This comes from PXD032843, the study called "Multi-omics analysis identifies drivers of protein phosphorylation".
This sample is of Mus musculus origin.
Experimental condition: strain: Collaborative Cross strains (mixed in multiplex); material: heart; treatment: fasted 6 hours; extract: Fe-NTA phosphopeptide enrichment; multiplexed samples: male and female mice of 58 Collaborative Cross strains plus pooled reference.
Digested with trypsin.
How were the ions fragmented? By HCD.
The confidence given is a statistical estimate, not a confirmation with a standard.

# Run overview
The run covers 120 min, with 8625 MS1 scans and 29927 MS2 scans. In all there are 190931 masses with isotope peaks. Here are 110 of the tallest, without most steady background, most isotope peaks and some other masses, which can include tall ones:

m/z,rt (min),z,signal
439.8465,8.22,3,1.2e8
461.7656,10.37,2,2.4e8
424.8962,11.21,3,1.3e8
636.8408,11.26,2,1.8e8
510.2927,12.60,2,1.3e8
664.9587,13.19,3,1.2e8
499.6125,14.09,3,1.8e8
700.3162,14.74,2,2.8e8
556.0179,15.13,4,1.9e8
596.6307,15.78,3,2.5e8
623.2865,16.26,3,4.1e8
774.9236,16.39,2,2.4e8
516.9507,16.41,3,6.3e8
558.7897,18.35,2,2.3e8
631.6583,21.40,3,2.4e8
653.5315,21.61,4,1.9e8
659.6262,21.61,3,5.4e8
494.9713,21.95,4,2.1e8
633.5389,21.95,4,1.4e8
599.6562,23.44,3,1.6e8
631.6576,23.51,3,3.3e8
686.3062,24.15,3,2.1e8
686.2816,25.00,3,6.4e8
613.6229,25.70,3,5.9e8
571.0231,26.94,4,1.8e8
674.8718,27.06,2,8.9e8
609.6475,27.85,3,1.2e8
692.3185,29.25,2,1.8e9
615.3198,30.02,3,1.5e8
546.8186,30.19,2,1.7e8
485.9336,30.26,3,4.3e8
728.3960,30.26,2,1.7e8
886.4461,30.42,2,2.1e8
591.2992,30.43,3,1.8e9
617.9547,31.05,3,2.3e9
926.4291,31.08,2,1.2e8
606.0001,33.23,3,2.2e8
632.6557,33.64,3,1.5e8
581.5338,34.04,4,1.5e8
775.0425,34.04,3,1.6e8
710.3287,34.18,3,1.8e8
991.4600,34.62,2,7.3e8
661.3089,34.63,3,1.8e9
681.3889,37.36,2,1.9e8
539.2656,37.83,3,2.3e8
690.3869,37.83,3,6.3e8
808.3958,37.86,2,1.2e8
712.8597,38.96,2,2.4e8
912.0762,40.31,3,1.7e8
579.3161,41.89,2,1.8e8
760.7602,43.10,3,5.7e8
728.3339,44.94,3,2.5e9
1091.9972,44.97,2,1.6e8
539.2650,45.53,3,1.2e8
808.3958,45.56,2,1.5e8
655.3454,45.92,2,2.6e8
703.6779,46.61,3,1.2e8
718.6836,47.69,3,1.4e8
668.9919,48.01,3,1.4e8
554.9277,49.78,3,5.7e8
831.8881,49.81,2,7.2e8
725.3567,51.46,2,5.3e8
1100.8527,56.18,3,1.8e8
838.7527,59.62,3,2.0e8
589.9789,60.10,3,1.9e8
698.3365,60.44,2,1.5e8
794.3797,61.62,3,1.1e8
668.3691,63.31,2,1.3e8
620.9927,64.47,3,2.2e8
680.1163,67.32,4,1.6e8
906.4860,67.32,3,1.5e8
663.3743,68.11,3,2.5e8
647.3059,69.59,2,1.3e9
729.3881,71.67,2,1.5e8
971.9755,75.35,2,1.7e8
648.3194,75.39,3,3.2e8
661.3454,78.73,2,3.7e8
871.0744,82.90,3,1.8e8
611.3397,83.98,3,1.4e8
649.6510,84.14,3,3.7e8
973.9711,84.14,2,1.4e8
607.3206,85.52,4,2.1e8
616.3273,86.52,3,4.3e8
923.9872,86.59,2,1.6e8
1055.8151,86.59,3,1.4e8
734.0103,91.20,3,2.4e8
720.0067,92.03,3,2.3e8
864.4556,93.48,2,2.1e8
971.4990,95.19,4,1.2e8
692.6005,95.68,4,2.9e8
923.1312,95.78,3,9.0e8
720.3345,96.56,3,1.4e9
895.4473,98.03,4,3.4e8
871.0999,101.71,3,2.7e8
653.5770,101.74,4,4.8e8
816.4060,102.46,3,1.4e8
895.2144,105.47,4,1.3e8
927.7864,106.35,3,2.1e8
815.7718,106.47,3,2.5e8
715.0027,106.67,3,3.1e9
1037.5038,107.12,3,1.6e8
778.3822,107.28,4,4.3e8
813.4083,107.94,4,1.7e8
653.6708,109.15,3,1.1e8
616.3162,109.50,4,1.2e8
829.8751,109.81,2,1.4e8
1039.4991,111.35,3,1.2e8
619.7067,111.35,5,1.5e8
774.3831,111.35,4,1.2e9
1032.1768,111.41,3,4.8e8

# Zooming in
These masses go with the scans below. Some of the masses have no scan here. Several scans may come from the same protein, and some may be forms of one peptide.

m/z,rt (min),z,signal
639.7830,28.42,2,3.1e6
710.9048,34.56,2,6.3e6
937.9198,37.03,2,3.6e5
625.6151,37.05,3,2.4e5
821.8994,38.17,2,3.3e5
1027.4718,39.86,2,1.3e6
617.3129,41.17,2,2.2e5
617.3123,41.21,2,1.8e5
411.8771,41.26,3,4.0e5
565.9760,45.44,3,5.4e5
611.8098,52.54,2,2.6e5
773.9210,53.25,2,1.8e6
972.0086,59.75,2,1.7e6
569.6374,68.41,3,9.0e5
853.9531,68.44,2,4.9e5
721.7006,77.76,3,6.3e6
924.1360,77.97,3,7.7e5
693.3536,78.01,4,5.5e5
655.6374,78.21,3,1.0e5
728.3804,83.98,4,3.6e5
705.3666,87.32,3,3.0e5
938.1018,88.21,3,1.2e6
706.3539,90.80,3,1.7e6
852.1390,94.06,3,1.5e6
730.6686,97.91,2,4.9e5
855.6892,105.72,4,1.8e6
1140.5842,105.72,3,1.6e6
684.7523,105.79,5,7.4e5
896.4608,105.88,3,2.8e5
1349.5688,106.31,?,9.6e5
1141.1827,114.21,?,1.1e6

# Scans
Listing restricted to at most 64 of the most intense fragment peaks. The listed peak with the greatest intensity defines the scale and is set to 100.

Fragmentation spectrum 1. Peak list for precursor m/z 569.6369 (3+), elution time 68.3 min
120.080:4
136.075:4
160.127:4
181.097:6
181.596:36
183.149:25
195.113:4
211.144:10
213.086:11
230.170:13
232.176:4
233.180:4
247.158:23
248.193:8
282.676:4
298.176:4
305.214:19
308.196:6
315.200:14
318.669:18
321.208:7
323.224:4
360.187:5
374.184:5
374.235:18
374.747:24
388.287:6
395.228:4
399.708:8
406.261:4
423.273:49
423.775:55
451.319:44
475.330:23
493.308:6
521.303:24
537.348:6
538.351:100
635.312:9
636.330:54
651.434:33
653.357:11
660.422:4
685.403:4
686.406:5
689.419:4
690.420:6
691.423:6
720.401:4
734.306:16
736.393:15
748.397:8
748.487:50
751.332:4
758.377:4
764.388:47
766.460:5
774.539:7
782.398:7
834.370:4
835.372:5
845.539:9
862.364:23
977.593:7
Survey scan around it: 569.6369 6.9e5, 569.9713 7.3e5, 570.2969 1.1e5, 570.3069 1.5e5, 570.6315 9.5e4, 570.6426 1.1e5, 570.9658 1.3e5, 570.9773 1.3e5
Ranked matches:
1. (tmtpro)-S(ph)FDQPPLSK(tmtpro), 99%
From: Arf-GAP with Rho-GAP domain, ANK repeat and PH domain-containing protein 3 (Arap3, Q8R5G7)
Annotated peaks: 120.080 (immonium F), 183.149 (PL-CO internal), 195.113 (PP internal), 211.144 (PL internal), 298.176 (PLS internal), 305.214 (whole tag), 308.196 (PPL internal), 374.747 (y4++), 395.228 (PPLS internal), 423.273 (y5++), 451.319 (y1), 521.303 (b2-H3PO4), 538.351 (y2), 636.330 (b3-H3PO4), 651.434 (y3), 734.306 (b3), 748.487 (y4), 764.388 (b4-H3PO4), 834.370 (a4), 845.539 (y5), 862.364 (b4)

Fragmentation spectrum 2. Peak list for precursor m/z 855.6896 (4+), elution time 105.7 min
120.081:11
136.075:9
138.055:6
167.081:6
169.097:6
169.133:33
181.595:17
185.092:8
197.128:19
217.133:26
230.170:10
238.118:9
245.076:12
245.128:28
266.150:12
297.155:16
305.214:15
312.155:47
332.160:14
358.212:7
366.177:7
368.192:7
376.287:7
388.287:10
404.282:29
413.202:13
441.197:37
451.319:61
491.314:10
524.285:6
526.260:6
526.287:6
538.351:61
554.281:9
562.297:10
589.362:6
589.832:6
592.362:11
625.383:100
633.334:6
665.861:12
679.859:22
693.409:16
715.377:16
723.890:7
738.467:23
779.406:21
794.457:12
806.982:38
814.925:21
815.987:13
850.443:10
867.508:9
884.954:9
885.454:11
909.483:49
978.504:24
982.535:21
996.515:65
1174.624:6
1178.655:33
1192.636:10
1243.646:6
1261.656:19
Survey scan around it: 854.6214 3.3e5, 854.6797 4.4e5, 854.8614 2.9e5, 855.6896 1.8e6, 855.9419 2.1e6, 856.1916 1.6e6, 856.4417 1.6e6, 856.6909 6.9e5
Ranked matches:
1. (tmtpro)-VSTTTDSPVS(ph)PAQAASPFIPVDELSSK(tmtpro), 98%
From: P2R1A-PPP2R2A-interacting phosphatase regulator 1 (Pabir1, Q9DB52)
Annotated peaks: 120.081 (immonium F), 167.081 (SP-H2O internal), 169.097 (PA internal), 169.133 (PV-CO internal), 185.092 (SP internal), 197.128 (PV internal), 217.133 (PF-CO internal), 245.076 (DE internal), 245.128 (PF internal), 297.155 (PAQ internal), 305.214 (whole tag), 312.155 (PVD internal), 332.160 (SPF internal), 358.212 (PFI internal), 368.192 (PAQA internal), 376.287 (a1), 404.282 (b1), 441.197 (PVDE internal), 451.319 (y1), 491.314 (b2), 526.260 (PAQAAS internal), 538.351 (y2), 554.281 (PVDEL internal), 589.832 (y8++), 592.362 (b3), 625.383 (y3), 693.409 (b4), 738.467 (y4), 794.457 (b5), 867.508 (y5), 909.483 (b6), 978.504 (b7-H2O), 982.535 (y6), 996.515 (b7), 1174.624 (b9-H2O), 1178.655 (y8), 1192.636 (b9), 1261.656 (b10-H3PO4)

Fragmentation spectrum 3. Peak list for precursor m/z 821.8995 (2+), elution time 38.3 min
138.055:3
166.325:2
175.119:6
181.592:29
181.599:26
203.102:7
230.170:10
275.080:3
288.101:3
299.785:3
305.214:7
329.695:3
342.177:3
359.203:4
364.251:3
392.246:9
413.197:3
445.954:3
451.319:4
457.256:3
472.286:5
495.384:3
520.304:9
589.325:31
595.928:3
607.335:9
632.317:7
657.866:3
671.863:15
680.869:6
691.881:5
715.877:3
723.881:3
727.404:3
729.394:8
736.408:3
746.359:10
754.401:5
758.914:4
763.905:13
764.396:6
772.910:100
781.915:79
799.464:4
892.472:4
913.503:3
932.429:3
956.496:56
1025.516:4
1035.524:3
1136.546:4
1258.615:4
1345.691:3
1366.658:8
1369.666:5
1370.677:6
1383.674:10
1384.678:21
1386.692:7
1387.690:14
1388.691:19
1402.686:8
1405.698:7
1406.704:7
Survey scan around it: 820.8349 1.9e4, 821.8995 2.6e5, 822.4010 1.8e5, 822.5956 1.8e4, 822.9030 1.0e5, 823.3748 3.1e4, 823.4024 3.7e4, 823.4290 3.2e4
Ranked matches:
1. (tmtpro)-SQS(ph)PINC(cam)IRPS, 99%
From: P2R1A-PPP2R2A-interacting phosphatase regulator 1 (Pabir1, Q9DB52)
Annotated peaks: 203.102 (y2), 275.080 (NC(cam) internal), 305.214 (whole tag), 342.177 (y3-NH3), 359.203 (y3), 364.251 (a1), 392.246 (b1), 472.286 (y4), 520.304 (b2), 589.325 (b3-H3PO4), 632.317 (y5), 671.863 (b9-H3PO4++), 746.359 (y6), 754.401 (PINC(cam)IR internal), 772.910 (p-H3PO4++), 799.464 (b5-H3PO4), 913.503 (b6-H3PO4), 956.496 (y8), 1025.516 (y9-H3PO4)

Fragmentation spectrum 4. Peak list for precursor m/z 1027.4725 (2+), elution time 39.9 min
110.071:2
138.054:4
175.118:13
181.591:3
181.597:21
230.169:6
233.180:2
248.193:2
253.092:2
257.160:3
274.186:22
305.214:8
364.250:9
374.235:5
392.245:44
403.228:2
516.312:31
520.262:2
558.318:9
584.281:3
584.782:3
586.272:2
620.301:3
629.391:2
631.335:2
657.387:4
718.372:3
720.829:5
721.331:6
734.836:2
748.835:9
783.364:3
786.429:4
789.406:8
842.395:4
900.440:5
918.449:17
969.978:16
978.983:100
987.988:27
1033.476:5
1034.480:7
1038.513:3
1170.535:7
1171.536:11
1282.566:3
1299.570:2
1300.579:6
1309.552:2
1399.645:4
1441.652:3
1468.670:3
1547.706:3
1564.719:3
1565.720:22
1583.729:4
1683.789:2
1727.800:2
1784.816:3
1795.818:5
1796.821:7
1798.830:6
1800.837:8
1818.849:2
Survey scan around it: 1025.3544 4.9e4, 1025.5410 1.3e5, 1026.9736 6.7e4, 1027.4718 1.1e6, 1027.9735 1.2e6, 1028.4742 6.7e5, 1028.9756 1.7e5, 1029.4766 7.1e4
Ranked matches:
1. (tmtpro)-SPS(ph)VEHDEASDLEVR, 65%
2. (tmtpro)-S(ph)PSVEHDEASDLEVR, 35%
Too few site-determining ions to place the modification firmly.
From: Smoothelin-like protein 2 (Smtnl2, Q8CI12)
Annotated peaks (top candidate): 110.071 (immonium H), 175.118 (y1), 257.160 (y2-NH3), 274.186 (y2), 305.214 (whole tag), 364.250 (a1), 392.245 (b1), 403.228 (y3), 516.312 (y4), 558.318 (b3-H3PO4), 584.281 (b8-H3PO4++), 584.782 (b8-H3PO4++ isotope), 631.335 (y5), 657.387 (b4-H3PO4), 718.372 (y6), 720.829 (b11-H3PO4++), 721.331 (b11-H3PO4++ isotope), 786.429 (b5-H3PO4), 789.406 (y7), 900.440 (y8-H2O), 918.449 (y8), 1033.476 (y9), 1038.513 (b7-H3PO4), 1170.535 (y10), 1299.570 (y11), 1564.719 (y14-H3PO4)

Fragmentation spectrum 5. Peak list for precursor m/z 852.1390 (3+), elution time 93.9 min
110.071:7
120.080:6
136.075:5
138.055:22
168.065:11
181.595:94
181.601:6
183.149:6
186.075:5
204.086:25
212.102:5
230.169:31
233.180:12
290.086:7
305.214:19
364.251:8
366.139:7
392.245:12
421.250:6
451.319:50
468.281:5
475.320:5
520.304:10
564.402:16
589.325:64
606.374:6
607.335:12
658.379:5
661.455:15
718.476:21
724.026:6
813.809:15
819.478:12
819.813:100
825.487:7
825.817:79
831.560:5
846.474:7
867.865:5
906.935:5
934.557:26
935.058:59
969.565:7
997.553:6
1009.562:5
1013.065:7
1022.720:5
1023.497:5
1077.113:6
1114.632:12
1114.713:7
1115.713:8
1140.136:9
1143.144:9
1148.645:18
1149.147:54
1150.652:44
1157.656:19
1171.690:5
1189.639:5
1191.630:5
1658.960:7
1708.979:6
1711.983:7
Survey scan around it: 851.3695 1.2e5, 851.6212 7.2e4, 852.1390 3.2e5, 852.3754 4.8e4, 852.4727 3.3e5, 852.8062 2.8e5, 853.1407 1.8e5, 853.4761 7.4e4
Relative to scan 3, this peptide measures about 911.61 Da heavier. The peaks in common include scan 3's b1 and b2. Shifted by that mass: that scan's y2 to 1114.713 (y8 here).
Ranked matches:
1. (tmtpro)-SQS(ph)PINC(cam)IRPSVLGPLK(tmtpro), 99%
From: P2R1A-PPP2R2A-interacting phosphatase regulator 1 (Pabir1, Q9DB52)
Annotated peaks: 305.214 (whole tag), 364.251 (a1), 392.245 (b1), 451.319 (y1), 520.304 (b2), 564.402 (y2), 589.325 (b3-H3PO4), 661.455 (y3), 718.476 (y4), 819.478 (p-H3PO4+++), 831.560 (y5), 934.557 (y14++), 1114.713 (y8), 1115.713 (y8 isotope)

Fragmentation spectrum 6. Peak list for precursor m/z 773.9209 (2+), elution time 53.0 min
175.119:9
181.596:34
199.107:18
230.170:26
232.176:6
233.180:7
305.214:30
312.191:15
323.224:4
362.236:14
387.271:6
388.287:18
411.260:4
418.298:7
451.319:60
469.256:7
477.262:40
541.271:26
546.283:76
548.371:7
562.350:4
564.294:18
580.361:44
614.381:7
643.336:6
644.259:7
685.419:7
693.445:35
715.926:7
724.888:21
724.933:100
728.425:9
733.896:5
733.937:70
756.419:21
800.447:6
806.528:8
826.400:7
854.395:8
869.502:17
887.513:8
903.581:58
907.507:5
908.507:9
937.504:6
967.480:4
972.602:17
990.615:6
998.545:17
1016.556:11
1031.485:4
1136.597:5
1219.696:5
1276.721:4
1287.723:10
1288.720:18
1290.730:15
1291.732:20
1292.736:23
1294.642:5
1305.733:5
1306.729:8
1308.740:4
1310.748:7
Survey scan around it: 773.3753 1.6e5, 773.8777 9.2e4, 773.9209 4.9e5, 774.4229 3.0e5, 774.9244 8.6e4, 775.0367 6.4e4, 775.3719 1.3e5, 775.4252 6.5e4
Ranked matches:
1. (tmtpro)-GDS(ph)PIIEK(tmtpro), 99%
From: PHD finger protein 11 (Phf11, A6H5X4)
Annotated peaks: 305.214 (whole tag), 362.236 (b1), 451.319 (y1), 477.262 (b2), 546.283 (b3-H3PO4), 562.350 (y2-H2O), 580.361 (y2), 643.336 (b4-H3PO4), 644.259 (b3), 693.445 (y3), 724.933 (p-H3PO4++), 756.419 (b5-H3PO4), 806.528 (y4), 826.400 (a5), 854.395 (b5), 869.502 (b6-H3PO4), 903.581 (y5), 967.480 (b6), 972.602 (y6-H3PO4), 998.545 (b7-H3PO4)

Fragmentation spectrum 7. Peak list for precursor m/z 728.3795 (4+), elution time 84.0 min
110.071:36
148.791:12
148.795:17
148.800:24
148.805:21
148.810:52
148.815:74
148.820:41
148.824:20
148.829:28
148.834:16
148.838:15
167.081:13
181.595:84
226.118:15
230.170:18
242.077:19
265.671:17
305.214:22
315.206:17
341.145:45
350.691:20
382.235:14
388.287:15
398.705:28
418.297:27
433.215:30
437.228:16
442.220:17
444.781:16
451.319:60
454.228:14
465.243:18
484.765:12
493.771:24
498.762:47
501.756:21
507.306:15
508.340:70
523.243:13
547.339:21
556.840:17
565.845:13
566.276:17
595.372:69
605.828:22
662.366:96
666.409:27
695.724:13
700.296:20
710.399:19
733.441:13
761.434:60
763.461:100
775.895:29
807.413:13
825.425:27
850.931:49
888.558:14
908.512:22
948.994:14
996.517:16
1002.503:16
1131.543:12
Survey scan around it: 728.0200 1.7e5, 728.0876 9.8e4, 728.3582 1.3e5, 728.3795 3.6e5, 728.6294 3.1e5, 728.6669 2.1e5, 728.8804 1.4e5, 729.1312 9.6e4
Ranked matches:
1. (tmtpro)-RS(ph)VSSIPVPQDIMDTHPASGK(tmtpro), 90%
From: Autophagy-related protein 16-1 (Atg16l1, Q8C0J2)
Annotated peaks: 110.071 (immonium H), 265.671 (b2-H3PO4++), 305.214 (whole tag), 315.206 (b3-H3PO4++), 341.145 (PQD internal), 382.235 (y5++), 398.705 (b4-H2O++), 442.220 (b5-H2O++), 451.319 (y1), 454.228 (PQDI internal), 498.762 (b6-H2O++), 507.306 (b7-H3PO4++), 508.340 (y2), 556.840 (b8-H3PO4++), 595.372 (y3), 605.828 (b8++), 666.409 (y4), 700.296 (PQDIMD internal), 763.461 (y5), 775.895 (b11++), 850.931 (y13++), 948.994 (y15++), 996.517 (b6-H2O)

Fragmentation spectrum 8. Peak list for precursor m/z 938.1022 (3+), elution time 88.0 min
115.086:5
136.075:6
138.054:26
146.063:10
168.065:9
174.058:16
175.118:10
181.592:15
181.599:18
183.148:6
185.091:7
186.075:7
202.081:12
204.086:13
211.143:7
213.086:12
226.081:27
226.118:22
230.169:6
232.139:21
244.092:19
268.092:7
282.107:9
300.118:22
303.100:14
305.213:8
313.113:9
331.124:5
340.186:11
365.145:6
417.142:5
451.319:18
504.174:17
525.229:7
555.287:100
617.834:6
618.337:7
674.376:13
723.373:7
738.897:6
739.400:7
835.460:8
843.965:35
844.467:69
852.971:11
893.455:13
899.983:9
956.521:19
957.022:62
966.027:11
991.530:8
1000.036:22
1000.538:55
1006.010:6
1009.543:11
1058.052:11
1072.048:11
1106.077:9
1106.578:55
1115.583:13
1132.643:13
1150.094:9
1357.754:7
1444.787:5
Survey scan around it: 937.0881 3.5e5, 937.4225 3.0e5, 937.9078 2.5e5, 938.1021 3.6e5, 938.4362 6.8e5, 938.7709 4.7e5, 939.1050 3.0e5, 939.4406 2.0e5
Ranked matches:
1. (ac)-MENSPDSPQPLELGVAAGRVS(ph)PPEGR, 99%
From: Ubiquitin carboxyl-terminal hydrolase MINDY-2 (Mindy2, Q6PDI6)
Annotated peaks: 146.063 (a1), 174.058 (b1), 175.118 (y1), 232.139 (y2), 282.107 (SPD-H2O internal), 300.118 (SPD internal), 303.100 (b2), 313.113 (ENS-H2O internal), 331.124 (ENS internal), 340.186 (PLE internal), 417.142 (b3), 504.174 (b4), 525.229 (PDSPQ internal), 555.287 (y5), 617.834 (y13-H3PO4++), 618.337 (y13-H3PO4++ isotope), 674.376 (y14-H3PO4++), 738.897 (y15-H3PO4++), 739.400 (y15-H3PO4++ isotope), 843.965 (y17-H3PO4++), 844.467 (y17-H3PO4++ isotope), 956.521 (y19-H3PO4++), 1000.036 (y20-H3PO4++), 1106.077 (y22-H3PO4++)

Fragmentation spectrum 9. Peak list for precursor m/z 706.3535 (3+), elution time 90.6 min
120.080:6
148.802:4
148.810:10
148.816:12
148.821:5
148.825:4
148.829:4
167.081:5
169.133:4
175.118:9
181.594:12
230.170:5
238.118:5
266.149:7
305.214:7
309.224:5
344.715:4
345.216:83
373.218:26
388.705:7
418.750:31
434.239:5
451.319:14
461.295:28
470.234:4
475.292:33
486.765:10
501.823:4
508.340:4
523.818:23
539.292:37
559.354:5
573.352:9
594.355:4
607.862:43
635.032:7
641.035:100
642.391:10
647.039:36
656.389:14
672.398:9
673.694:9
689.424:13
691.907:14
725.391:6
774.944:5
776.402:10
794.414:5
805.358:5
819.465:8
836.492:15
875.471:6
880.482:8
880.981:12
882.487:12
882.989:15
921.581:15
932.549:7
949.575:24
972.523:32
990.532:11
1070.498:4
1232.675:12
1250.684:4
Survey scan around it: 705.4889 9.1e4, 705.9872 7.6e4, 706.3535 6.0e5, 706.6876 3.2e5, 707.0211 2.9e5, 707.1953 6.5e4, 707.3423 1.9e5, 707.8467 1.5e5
Ranked matches:
1. (tmtpro)-RIDFIPVS(ph)PAPS(ph)PTR, 98%
From: P2R1A-PPP2R2A-interacting phosphatase regulator 1 (Pabir1, Q9DB52)
Annotated peaks: 120.080 (immonium F), 175.118 (y1), 266.149 (PAP internal), 305.214 (whole tag), 345.216 (b3++), 373.218 (y3), 418.750 (b4++), 475.292 (b5++), 523.818 (b6++), 539.292 (y5-H3PO4), 573.352 (b7++), 607.862 (b8-H3PO4++), 656.389 (b9-H3PO4++), 672.398 (b3-NH3), 673.694 (p-H3PO4+++), 689.424 (b3), 691.907 (b10-H3PO4++), 805.358 (y7), 819.465 (b4-NH3), 836.492 (b4), 921.581 (a5), 932.549 (b5-NH3), 949.575 (b5), 1070.498 (y10-H3PO4)

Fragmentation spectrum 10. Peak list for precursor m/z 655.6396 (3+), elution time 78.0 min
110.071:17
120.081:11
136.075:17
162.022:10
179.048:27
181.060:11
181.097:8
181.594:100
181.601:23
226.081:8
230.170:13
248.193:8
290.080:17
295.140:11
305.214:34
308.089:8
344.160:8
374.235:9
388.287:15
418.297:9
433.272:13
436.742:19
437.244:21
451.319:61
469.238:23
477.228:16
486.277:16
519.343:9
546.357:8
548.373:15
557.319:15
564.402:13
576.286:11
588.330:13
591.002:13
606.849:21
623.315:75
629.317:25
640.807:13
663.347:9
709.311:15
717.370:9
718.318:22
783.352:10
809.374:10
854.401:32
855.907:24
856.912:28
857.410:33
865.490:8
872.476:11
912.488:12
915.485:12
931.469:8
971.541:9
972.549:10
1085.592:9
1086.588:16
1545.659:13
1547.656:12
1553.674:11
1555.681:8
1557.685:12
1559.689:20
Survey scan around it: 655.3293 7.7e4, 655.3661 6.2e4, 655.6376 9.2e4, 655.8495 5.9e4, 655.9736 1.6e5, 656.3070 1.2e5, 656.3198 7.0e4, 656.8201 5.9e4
Ranked matches: unassigned

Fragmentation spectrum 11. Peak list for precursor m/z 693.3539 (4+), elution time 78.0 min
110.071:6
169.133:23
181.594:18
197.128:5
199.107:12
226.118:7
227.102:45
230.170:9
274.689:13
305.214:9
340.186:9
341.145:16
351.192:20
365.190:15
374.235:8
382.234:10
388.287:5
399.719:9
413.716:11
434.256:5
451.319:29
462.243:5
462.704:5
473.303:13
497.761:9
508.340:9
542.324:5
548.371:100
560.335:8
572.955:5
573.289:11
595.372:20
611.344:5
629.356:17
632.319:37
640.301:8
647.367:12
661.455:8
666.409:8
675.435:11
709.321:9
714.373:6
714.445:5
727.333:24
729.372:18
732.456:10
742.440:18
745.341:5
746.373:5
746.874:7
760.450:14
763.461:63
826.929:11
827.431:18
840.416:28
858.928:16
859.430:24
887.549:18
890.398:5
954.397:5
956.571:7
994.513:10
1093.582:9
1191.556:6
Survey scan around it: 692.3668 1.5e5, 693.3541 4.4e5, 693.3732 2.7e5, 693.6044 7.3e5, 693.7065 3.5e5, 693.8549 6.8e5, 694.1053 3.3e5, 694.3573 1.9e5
Compared with scan 7, the neutral mass is about 140.10 Da lighter. The peaks in common include that scan's y1, y2, y3, y4, y5 and y5++.
Ranked matches:
1. (tmtpro)-S(ph)VSSIPVPQDIM(ox)DTHPASGK(tmtpro), 95%
From: Autophagy-related protein 16-1 (Atg16l1, Q8C0J2)
Annotated peaks: 110.071 (immonium H), 305.214 (whole tag), 341.145 (PQD internal), 382.234 (y5++), 451.319 (y1), 473.303 (b2-H3PO4), 508.340 (y2), 560.335 (b3-H3PO4), 572.955 (y13+++), 595.372 (y3), 632.319 (y9++), 640.301 (b3-H2O), 647.367 (b4-H3PO4), 666.409 (y4), 714.373 (y11-CH4SO++), 727.333 (b4-H2O), 745.341 (b4), 746.373 (y11++), 746.874 (y11++ isotope), 760.450 (b5-H3PO4), 763.461 (y5), 826.929 (y13-CH4SO++), 827.431 (y13-CH4SO++ isotope), 840.416 (b5-H2O), 858.928 (y13++), 859.430 (y13++ isotope), 956.571 (b7-H3PO4)

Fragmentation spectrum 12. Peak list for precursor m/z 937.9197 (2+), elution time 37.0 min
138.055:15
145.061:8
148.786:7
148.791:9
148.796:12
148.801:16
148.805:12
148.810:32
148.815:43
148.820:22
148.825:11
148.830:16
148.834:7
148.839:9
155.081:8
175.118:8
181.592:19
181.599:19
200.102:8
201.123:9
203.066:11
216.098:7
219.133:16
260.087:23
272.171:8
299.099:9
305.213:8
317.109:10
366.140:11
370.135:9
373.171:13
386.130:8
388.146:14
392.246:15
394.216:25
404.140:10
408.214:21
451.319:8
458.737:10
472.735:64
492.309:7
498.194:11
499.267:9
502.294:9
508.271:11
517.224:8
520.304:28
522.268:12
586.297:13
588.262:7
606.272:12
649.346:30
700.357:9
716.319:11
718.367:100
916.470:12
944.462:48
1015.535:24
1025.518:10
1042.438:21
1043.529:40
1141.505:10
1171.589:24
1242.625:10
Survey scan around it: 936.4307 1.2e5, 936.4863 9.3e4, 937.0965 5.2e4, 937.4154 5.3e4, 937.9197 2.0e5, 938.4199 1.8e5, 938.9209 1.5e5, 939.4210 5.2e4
Ranked matches:
1. (tmtpro)-SQES(ph)PEVQAGSGDSL, 99%
From: PHD finger protein 11 (Phf11, A6H5X4)
Annotated peaks: 201.123 (y2-H2O), 216.098 (AGS internal), 219.133 (y2), 260.087 (SGD internal), 305.213 (whole tag), 317.109 (GSGD internal), 373.171 (y4-H2O), 392.246 (b1), 492.309 (a2), 502.294 (b2-H2O), 517.224 (y6-H2O), 520.304 (b2), 588.262 (y7-H2O), 606.272 (y7), 649.346 (b3), 716.319 (y8-H2O), 718.367 (b4-H3PO4), 944.462 (b6-H3PO4), 1042.438 (b6), 1043.529 (b7-H3PO4), 1141.505 (b7), 1171.589 (b8-H3PO4), 1242.625 (b9-H3PO4)

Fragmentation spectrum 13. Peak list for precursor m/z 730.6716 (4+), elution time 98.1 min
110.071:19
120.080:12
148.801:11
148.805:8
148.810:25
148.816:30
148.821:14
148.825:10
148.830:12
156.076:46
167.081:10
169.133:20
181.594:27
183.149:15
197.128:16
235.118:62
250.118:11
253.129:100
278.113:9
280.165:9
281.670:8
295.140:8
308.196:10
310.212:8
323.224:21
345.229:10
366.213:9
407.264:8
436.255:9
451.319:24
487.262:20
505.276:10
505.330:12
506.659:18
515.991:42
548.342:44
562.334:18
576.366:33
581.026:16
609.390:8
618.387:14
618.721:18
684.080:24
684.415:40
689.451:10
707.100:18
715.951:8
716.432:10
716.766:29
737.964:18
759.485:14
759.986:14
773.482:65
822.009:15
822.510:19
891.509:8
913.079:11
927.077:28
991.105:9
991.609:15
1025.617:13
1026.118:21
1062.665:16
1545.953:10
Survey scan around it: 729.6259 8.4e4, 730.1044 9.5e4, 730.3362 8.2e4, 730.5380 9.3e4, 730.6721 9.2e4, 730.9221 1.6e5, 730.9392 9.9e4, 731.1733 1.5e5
Ranked matches: none found

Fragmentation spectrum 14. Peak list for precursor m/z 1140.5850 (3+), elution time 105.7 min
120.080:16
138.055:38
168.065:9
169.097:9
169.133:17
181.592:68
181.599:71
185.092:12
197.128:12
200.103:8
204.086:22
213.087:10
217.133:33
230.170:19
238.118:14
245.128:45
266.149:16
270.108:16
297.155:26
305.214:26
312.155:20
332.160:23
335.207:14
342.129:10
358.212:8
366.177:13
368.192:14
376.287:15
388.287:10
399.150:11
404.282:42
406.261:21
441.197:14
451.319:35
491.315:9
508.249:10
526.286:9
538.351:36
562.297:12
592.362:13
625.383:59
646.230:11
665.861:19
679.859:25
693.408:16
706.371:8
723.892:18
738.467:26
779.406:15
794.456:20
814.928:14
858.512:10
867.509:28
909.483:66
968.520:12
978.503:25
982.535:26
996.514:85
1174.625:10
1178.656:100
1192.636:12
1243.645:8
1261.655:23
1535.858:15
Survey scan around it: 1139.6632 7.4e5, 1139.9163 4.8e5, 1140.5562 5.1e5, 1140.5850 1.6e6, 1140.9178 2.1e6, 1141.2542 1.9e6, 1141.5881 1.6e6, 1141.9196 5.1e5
The same neutral mass as scan 2, in a different charge state and at about the same time. Shared peaks include scan 2's b9, y1, y2, y3, y4, y5, y6 and y8.
Ranked matches:
1. (tmtpro)-VSTTTDSPVS(ph)PAQAASPFIPVDELSSK(tmtpro), 98%
From: P2R1A-PPP2R2A-interacting phosphatase regulator 1 (Pabir1, Q9DB52)
Annotated peaks: 120.080 (immonium F), 169.097 (PA internal), 169.133 (PV-CO internal), 185.092 (SP internal), 197.128 (PV internal), 200.103 (AQ internal), 217.133 (PF-CO internal), 245.128 (PF internal), 297.155 (PAQ internal), 305.214 (whole tag), 312.155 (PVD internal), 332.160 (SPF internal), 358.212 (PFI internal), 368.192 (PAQA internal), 376.287 (a1), 404.282 (b1), 441.197 (PVDE internal), 451.319 (y1), 491.315 (b2), 538.351 (y2), 592.362 (b3), 625.383 (y3), 693.408 (b4), 738.467 (y4), 794.456 (b5), 867.509 (y5), 909.483 (b6), 968.520 (a7), 978.503 (b7-H2O), 982.535 (y6), 996.514 (b7), 1174.625 (b9-H2O), 1178.656 (y8), 1192.636 (b9), 1261.655 (b10-H3PO4), 1535.858 (y11)

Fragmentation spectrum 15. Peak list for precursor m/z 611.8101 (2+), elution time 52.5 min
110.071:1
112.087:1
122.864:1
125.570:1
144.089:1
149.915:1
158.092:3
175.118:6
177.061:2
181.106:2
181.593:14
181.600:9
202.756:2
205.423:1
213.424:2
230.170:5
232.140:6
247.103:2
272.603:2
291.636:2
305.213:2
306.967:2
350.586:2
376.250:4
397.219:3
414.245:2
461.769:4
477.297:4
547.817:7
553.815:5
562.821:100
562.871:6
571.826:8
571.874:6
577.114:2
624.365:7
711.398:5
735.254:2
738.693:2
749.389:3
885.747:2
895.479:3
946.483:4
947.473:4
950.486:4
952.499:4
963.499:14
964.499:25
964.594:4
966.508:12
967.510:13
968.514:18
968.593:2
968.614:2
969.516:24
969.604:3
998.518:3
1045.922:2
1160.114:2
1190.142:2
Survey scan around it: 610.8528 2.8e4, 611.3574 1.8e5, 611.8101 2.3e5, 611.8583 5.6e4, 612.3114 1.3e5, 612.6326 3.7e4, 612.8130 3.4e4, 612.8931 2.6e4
Ranked matches:
1. (tmtpro)-ATFSLS(ph)GR, 80%
From: Smoothelin-like protein 2 (Smtnl2, Q8CI12), if the peptide is right
Annotated peaks: 112.087 (immonium R-NH3), 158.092 (y1-NH3), 175.118 (y1), 232.140 (y2), 305.213 (whole tag), 376.250 (b1), 414.245 (y4-H3PO4), 477.297 (b2), 562.821 (p-H3PO4++), 624.365 (b3), 711.398 (b4), 749.389 (y7-H3PO4)

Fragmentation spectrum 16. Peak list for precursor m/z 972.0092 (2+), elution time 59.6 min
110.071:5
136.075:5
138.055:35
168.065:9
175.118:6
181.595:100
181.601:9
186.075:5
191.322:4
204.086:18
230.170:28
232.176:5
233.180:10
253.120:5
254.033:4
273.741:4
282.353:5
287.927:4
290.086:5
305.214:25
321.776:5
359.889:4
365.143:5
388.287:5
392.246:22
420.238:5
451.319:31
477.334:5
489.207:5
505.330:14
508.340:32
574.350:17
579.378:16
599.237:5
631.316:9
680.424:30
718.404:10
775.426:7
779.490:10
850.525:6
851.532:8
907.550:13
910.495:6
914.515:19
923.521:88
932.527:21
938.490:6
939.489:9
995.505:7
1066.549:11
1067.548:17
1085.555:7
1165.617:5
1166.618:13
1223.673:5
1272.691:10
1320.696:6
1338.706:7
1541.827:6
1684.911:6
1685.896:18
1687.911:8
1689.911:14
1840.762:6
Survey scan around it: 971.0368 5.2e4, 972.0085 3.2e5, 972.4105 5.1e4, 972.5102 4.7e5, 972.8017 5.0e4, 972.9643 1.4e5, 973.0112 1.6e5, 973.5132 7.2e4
Ranked matches:
1. (tmtpro)-SLS(ph)GSGYGAVTAGK(tmtpro), 80%
2. (tmtpro)-SLSGS(ph)GYGAVTAGK(tmtpro), 20%
Too few site-determining ions to place the modification firmly.
From: Smoothelin-like protein 2 (Smtnl2, Q8CI12)
Annotated peaks (top candidate): 136.075 (immonium Y), 305.214 (whole tag), 365.143 (GSGY internal), 392.246 (b1), 451.319 (y1), 477.334 (a2), 505.330 (b2), 508.340 (y2), 574.350 (b3-H3PO4), 579.378 (y3), 680.424 (y4), 718.404 (b5-H3PO4), 775.426 (b6-H3PO4), 779.490 (y5), 850.525 (y6), 907.550 (y7), 938.490 (b7-H3PO4), 995.505 (b8-H3PO4), 1066.549 (b9-H3PO4), 1165.617 (b10-H3PO4)

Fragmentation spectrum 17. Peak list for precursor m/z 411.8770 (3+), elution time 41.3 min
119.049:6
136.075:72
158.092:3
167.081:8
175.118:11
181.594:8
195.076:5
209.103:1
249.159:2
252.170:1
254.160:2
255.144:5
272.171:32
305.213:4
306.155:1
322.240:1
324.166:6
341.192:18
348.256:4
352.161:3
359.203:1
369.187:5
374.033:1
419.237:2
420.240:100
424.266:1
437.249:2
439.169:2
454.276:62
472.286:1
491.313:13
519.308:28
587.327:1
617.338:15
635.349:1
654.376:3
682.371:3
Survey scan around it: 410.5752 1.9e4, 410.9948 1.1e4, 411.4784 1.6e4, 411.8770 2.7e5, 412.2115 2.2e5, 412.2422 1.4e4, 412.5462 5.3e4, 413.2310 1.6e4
Ranked matches:
1. (tmtpro)-DVYLS(ph)PR, 99%
From: RNA-binding motif protein, X chromosome (Rbmx, Q9WV02) (or a close relative)
Annotated peaks: 136.075 (immonium Y), 158.092 (y1-NH3), 175.118 (y1), 254.160 (y2-H2O), 255.144 (y2-NH3), 272.171 (y2), 305.213 (whole tag), 341.192 (y3-H3PO4), 420.240 (b1), 439.169 (y3), 454.276 (y4-H3PO4), 491.313 (a2), 519.308 (b2), 617.338 (y5-H3PO4), 654.376 (a3), 682.371 (b3)

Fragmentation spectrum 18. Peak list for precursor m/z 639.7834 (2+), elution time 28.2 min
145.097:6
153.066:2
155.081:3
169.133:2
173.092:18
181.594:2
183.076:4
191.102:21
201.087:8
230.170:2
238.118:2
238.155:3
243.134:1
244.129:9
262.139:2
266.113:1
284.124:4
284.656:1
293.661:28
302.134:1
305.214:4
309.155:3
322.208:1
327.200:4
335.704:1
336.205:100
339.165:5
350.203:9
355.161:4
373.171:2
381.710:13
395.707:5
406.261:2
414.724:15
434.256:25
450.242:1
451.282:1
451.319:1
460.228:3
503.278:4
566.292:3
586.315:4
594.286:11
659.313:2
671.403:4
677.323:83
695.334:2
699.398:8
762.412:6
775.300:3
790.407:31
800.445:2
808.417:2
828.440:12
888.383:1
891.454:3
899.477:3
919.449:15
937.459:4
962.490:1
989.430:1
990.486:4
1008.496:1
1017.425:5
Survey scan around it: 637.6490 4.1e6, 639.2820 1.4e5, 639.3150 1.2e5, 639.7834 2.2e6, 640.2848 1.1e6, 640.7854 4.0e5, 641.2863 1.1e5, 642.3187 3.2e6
Ranked matches:
1. (tmtpro)-EC(cam)T(ph)IEATA, 99%
From: CCHC-type zinc finger nucleic acid binding protein (Cnbp, P53996)
Annotated peaks: 173.092 (y2-H2O), 183.076 (EA-H2O internal), 191.102 (y2), 201.087 (EA internal), 243.134 (IE internal), 244.129 (y3-H2O), 262.139 (y3), 284.124 (EAT-H2O internal), 302.134 (EAT internal), 305.214 (whole tag), 373.171 (y4-H2O), 406.261 (a1), 434.256 (b1), 566.292 (a2), 594.286 (b2), 677.323 (b3-H3PO4), 775.300 (b3), 790.407 (b4-H3PO4), 888.383 (b4), 919.449 (b5-H3PO4), 989.430 (a5), 990.486 (b6-H3PO4), 1017.425 (b5)

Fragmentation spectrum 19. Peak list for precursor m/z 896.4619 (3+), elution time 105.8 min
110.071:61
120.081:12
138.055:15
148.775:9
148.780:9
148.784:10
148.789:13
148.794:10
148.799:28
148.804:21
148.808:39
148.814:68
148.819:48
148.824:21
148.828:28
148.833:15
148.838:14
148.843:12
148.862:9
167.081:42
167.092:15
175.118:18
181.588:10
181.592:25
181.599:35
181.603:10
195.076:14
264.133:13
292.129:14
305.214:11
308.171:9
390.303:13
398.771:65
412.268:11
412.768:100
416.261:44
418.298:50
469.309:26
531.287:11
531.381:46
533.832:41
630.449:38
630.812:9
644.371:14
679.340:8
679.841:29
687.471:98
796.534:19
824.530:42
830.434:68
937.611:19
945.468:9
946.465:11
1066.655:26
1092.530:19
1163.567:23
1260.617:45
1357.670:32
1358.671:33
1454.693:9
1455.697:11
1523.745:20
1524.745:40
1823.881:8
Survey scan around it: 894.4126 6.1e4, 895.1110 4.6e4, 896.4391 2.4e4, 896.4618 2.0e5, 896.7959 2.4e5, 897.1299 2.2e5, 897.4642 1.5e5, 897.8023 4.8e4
Ranked matches:
1. (tmtpro)-ILVGHLEPS(ph)PPAFDGELDLQR, 99%
From: Zinc finger protein 219 (Znf219, Q6IQX8)
Annotated peaks: 110.071 (immonium H), 120.081 (immonium F), 175.118 (y1), 305.214 (whole tag), 308.171 (GHL internal), 390.303 (a1), 412.768 (b5++), 416.261 (y3), 418.298 (b1), 469.309 (b6++), 531.287 (y4), 531.381 (b2), 533.832 (b7++), 630.449 (b3), 630.812 (y11++), 644.371 (y5), 679.340 (y12++), 687.471 (b4), 796.534 (a5), 824.530 (b5), 830.434 (y7), 937.611 (b6), 945.468 (y8), 1066.655 (b7), 1092.530 (y9), 1163.567 (y10), 1260.617 (y11), 1357.670 (y12), 1358.671 (y12 isotope), 1523.745 (y14-H3PO4)

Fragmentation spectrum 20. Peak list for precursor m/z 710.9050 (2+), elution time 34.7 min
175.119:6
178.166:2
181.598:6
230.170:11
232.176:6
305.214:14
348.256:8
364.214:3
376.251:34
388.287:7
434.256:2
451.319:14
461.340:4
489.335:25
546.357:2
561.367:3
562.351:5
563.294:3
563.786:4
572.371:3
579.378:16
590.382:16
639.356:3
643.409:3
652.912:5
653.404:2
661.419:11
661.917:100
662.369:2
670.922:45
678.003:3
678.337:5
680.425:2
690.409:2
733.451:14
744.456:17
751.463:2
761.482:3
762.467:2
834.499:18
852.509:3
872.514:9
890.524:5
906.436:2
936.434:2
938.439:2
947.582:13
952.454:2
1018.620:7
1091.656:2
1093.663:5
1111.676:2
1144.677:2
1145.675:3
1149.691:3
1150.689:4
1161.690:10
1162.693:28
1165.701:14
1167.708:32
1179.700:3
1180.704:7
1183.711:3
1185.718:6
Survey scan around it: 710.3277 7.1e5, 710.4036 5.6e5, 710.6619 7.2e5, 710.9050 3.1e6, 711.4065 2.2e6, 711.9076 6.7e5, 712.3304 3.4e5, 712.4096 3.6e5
Ranked matches:
1. (tmtpro)-ALGSGIS(ph)K(tmtpro), 60%
From: Arf-GAP with Rho-GAP domain, ANK repeat and PH domain-containing protein 3 (Arap3, Q8R5G7), if the peptide is right
Annotated peaks: 305.214 (whole tag), 348.256 (a1), 376.251 (b1), 451.319 (y1), 461.340 (a2), 489.335 (b2), 546.357 (b3), 661.917 (p-H3PO4++), 690.409 (b5), 834.499 (y6-H3PO4), 872.514 (b7-H3PO4), 947.582 (y7-H3PO4)

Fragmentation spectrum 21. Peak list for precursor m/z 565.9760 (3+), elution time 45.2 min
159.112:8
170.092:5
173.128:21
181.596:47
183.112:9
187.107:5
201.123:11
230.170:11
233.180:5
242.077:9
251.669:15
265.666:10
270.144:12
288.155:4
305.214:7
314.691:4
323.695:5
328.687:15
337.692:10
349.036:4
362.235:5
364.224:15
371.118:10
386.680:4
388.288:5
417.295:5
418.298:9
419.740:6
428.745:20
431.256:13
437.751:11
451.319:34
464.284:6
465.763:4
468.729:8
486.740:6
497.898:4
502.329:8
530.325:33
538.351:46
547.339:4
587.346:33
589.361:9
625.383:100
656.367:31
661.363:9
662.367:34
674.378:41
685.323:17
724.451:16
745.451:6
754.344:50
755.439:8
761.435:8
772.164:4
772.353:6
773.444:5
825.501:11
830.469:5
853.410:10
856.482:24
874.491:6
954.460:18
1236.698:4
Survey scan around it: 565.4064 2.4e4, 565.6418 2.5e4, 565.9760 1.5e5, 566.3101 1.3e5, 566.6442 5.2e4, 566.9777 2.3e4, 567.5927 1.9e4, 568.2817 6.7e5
Ranked matches:
1. (tmtpro)-GS(ph)VGSVTVSSK(tmtpro), 99%
From: Protein EFR3 homolog A (Efr3a, Q8BG67)
Annotated peaks: 159.112 (SV-CO internal), 173.128 (VT-CO internal), 183.112 (VT-H2O internal), 187.107 (SV internal), 201.123 (VT internal), 270.144 (SVT-H2O internal), 288.155 (SVT internal), 305.214 (whole tag), 362.235 (b1), 431.256 (b2-H3PO4), 451.319 (y1), 530.325 (b3-H3PO4), 538.351 (y2), 587.346 (b4-H3PO4), 625.383 (y3), 674.378 (b5-H3PO4), 685.323 (b4), 724.451 (y4), 754.344 (b5-H2O), 772.353 (b5), 773.444 (b6-H3PO4), 825.501 (y5), 853.410 (b6-H2O), 874.491 (b7-H3PO4), 954.460 (b7-H2O), 1236.698 (y10-H3PO4)

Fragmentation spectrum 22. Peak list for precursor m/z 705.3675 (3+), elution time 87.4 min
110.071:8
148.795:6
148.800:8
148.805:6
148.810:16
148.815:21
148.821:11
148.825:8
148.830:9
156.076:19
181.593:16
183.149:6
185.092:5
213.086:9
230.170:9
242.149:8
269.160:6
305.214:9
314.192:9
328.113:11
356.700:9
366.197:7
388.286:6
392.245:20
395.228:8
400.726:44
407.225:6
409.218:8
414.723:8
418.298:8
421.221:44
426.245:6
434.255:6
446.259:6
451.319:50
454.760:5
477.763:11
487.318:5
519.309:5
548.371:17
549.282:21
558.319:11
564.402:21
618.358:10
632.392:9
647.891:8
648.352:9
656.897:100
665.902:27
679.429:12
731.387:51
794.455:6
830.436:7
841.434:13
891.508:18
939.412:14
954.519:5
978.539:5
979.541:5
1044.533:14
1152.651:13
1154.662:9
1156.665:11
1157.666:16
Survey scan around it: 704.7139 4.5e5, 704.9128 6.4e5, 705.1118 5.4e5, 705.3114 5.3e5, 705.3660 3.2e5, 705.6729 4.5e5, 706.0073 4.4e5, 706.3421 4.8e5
Ranked matches:
1. (tmtpro)-EDVT(ph)PPLSPDDLK(tmtpro), 99%
From: Microtubule cross-linking factor 1 (Mtcl1, Q3UHU5)
Annotated peaks: 305.214 (whole tag), 328.113 (PDD internal), 395.228 (PPLS internal), 434.255 (b1), 446.259 (y5++), 451.319 (y1), 549.282 (b2), 564.402 (y2), 648.352 (b3), 679.429 (y3), 731.387 (b4-H3PO4), 794.455 (y4), 891.508 (y5), 978.539 (y6), 979.541 (y6 isotope)

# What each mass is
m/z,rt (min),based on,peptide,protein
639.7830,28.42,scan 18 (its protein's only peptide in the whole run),(tmtpro)-EC(cam)T(ph)IEATA,Cnbp (rests on one peptide)
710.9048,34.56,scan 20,(tmtpro)-ALGSGIS(ph)K(tmtpro) (uncertain),"Arap3, if the peptide is right"
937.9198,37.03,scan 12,(tmtpro)-SQES(ph)PEVQAGSGDSL,Phf11
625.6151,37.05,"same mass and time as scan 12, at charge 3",(tmtpro)-SQES(ph)PEVQAGSGDSL,Phf11
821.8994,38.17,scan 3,(tmtpro)-SQS(ph)PINC(cam)IRPS,Pabir1
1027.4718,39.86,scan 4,(tmtpro)-SPS(ph)VEHDEASDLEVR (site uncertain),Smtnl2
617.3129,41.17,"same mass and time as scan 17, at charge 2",(tmtpro)-DVYLS(ph)PR,Rbmx (or a close relative)
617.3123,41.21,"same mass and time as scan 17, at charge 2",(tmtpro)-DVYLS(ph)PR,Rbmx (or a close relative)
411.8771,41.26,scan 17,(tmtpro)-DVYLS(ph)PR,Rbmx (or a close relative)
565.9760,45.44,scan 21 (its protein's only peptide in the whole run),(tmtpro)-GS(ph)VGSVTVSSK(tmtpro),Efr3a (rests on one peptide)
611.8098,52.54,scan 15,(tmtpro)-ATFSLS(ph)GR (uncertain),"Smtnl2, if the peptide is right"
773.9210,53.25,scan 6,(tmtpro)-GDS(ph)PIIEK(tmtpro),Phf11
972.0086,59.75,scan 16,(tmtpro)-SLS(ph)GSGYGAVTAGK(tmtpro) (site uncertain),Smtnl2
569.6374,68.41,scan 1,(tmtpro)-S(ph)FDQPPLSK(tmtpro),Arap3
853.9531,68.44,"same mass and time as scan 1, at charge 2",(tmtpro)-S(ph)FDQPPLSK(tmtpro),Arap3
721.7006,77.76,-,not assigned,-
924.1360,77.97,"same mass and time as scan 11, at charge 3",(tmtpro)-S(ph)VSSIPVPQDIM(ox)DTHPASGK(tmtpro),Atg16l1
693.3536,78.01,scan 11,(tmtpro)-S(ph)VSSIPVPQDIM(ox)DTHPASGK(tmtpro),Atg16l1
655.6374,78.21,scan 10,not assigned,-
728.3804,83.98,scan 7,(tmtpro)-RS(ph)VSSIPVPQDIMDTHPASGK(tmtpro),Atg16l1
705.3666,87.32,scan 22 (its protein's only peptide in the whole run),(tmtpro)-EDVT(ph)PPLSPDDLK(tmtpro),Mtcl1 (rests on one peptide)
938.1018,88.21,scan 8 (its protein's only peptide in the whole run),(ac)-MENSPDSPQPLELGVAAGRVS(ph)PPEGR,Mindy2 (rests on one peptide)
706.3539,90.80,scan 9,(tmtpro)-RIDFIPVS(ph)PAPS(ph)PTR,Pabir1
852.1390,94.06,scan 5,(tmtpro)-SQS(ph)PINC(cam)IRPSVLGPLK(tmtpro),Pabir1
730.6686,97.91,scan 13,not assigned,-
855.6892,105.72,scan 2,(tmtpro)-VSTTTDSPVS(ph)PAQAASPFIPVDELSSK(tmtpro),Pabir1
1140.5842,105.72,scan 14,(tmtpro)-VSTTTDSPVS(ph)PAQAASPFIPVDELSSK(tmtpro),Pabir1
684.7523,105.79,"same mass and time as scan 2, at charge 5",(tmtpro)-VSTTTDSPVS(ph)PAQAASPFIPVDELSSK(tmtpro),Pabir1
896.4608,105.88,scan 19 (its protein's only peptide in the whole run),(tmtpro)-ILVGHLEPS(ph)PPAFDGELDLQR,Znf219 (rests on one peptide)
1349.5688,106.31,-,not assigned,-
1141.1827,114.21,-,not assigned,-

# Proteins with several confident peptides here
- Scans 2, 3, 5, 9 and 14: 4 peptides of P2R1A-PPP2R2A-interacting phosphatase regulator 1 (Pabir1, Q9DB52). These scans cover residues 133-147, 184-200 and 258-284 of its 284 residues.
- Scans 4 and 16: 2 peptides of Smoothelin-like protein 2 (Smtnl2, Q8CI12). These scans cover residues 129-143 and 248-261 of its 456 residues. Scan 15 may belong here too.
- Scans 6 and 12: 2 peptides of PHD finger protein 11 (Phf11, A6H5X4). These scans cover residues 15-22 and 323-337 of its 337 residues.
- Scans 7 and 11: 2 peptides of Autophagy-related protein 16-1 (Atg16l1, Q8C0J2). These scans cover residues 286-306 of its 607 residues.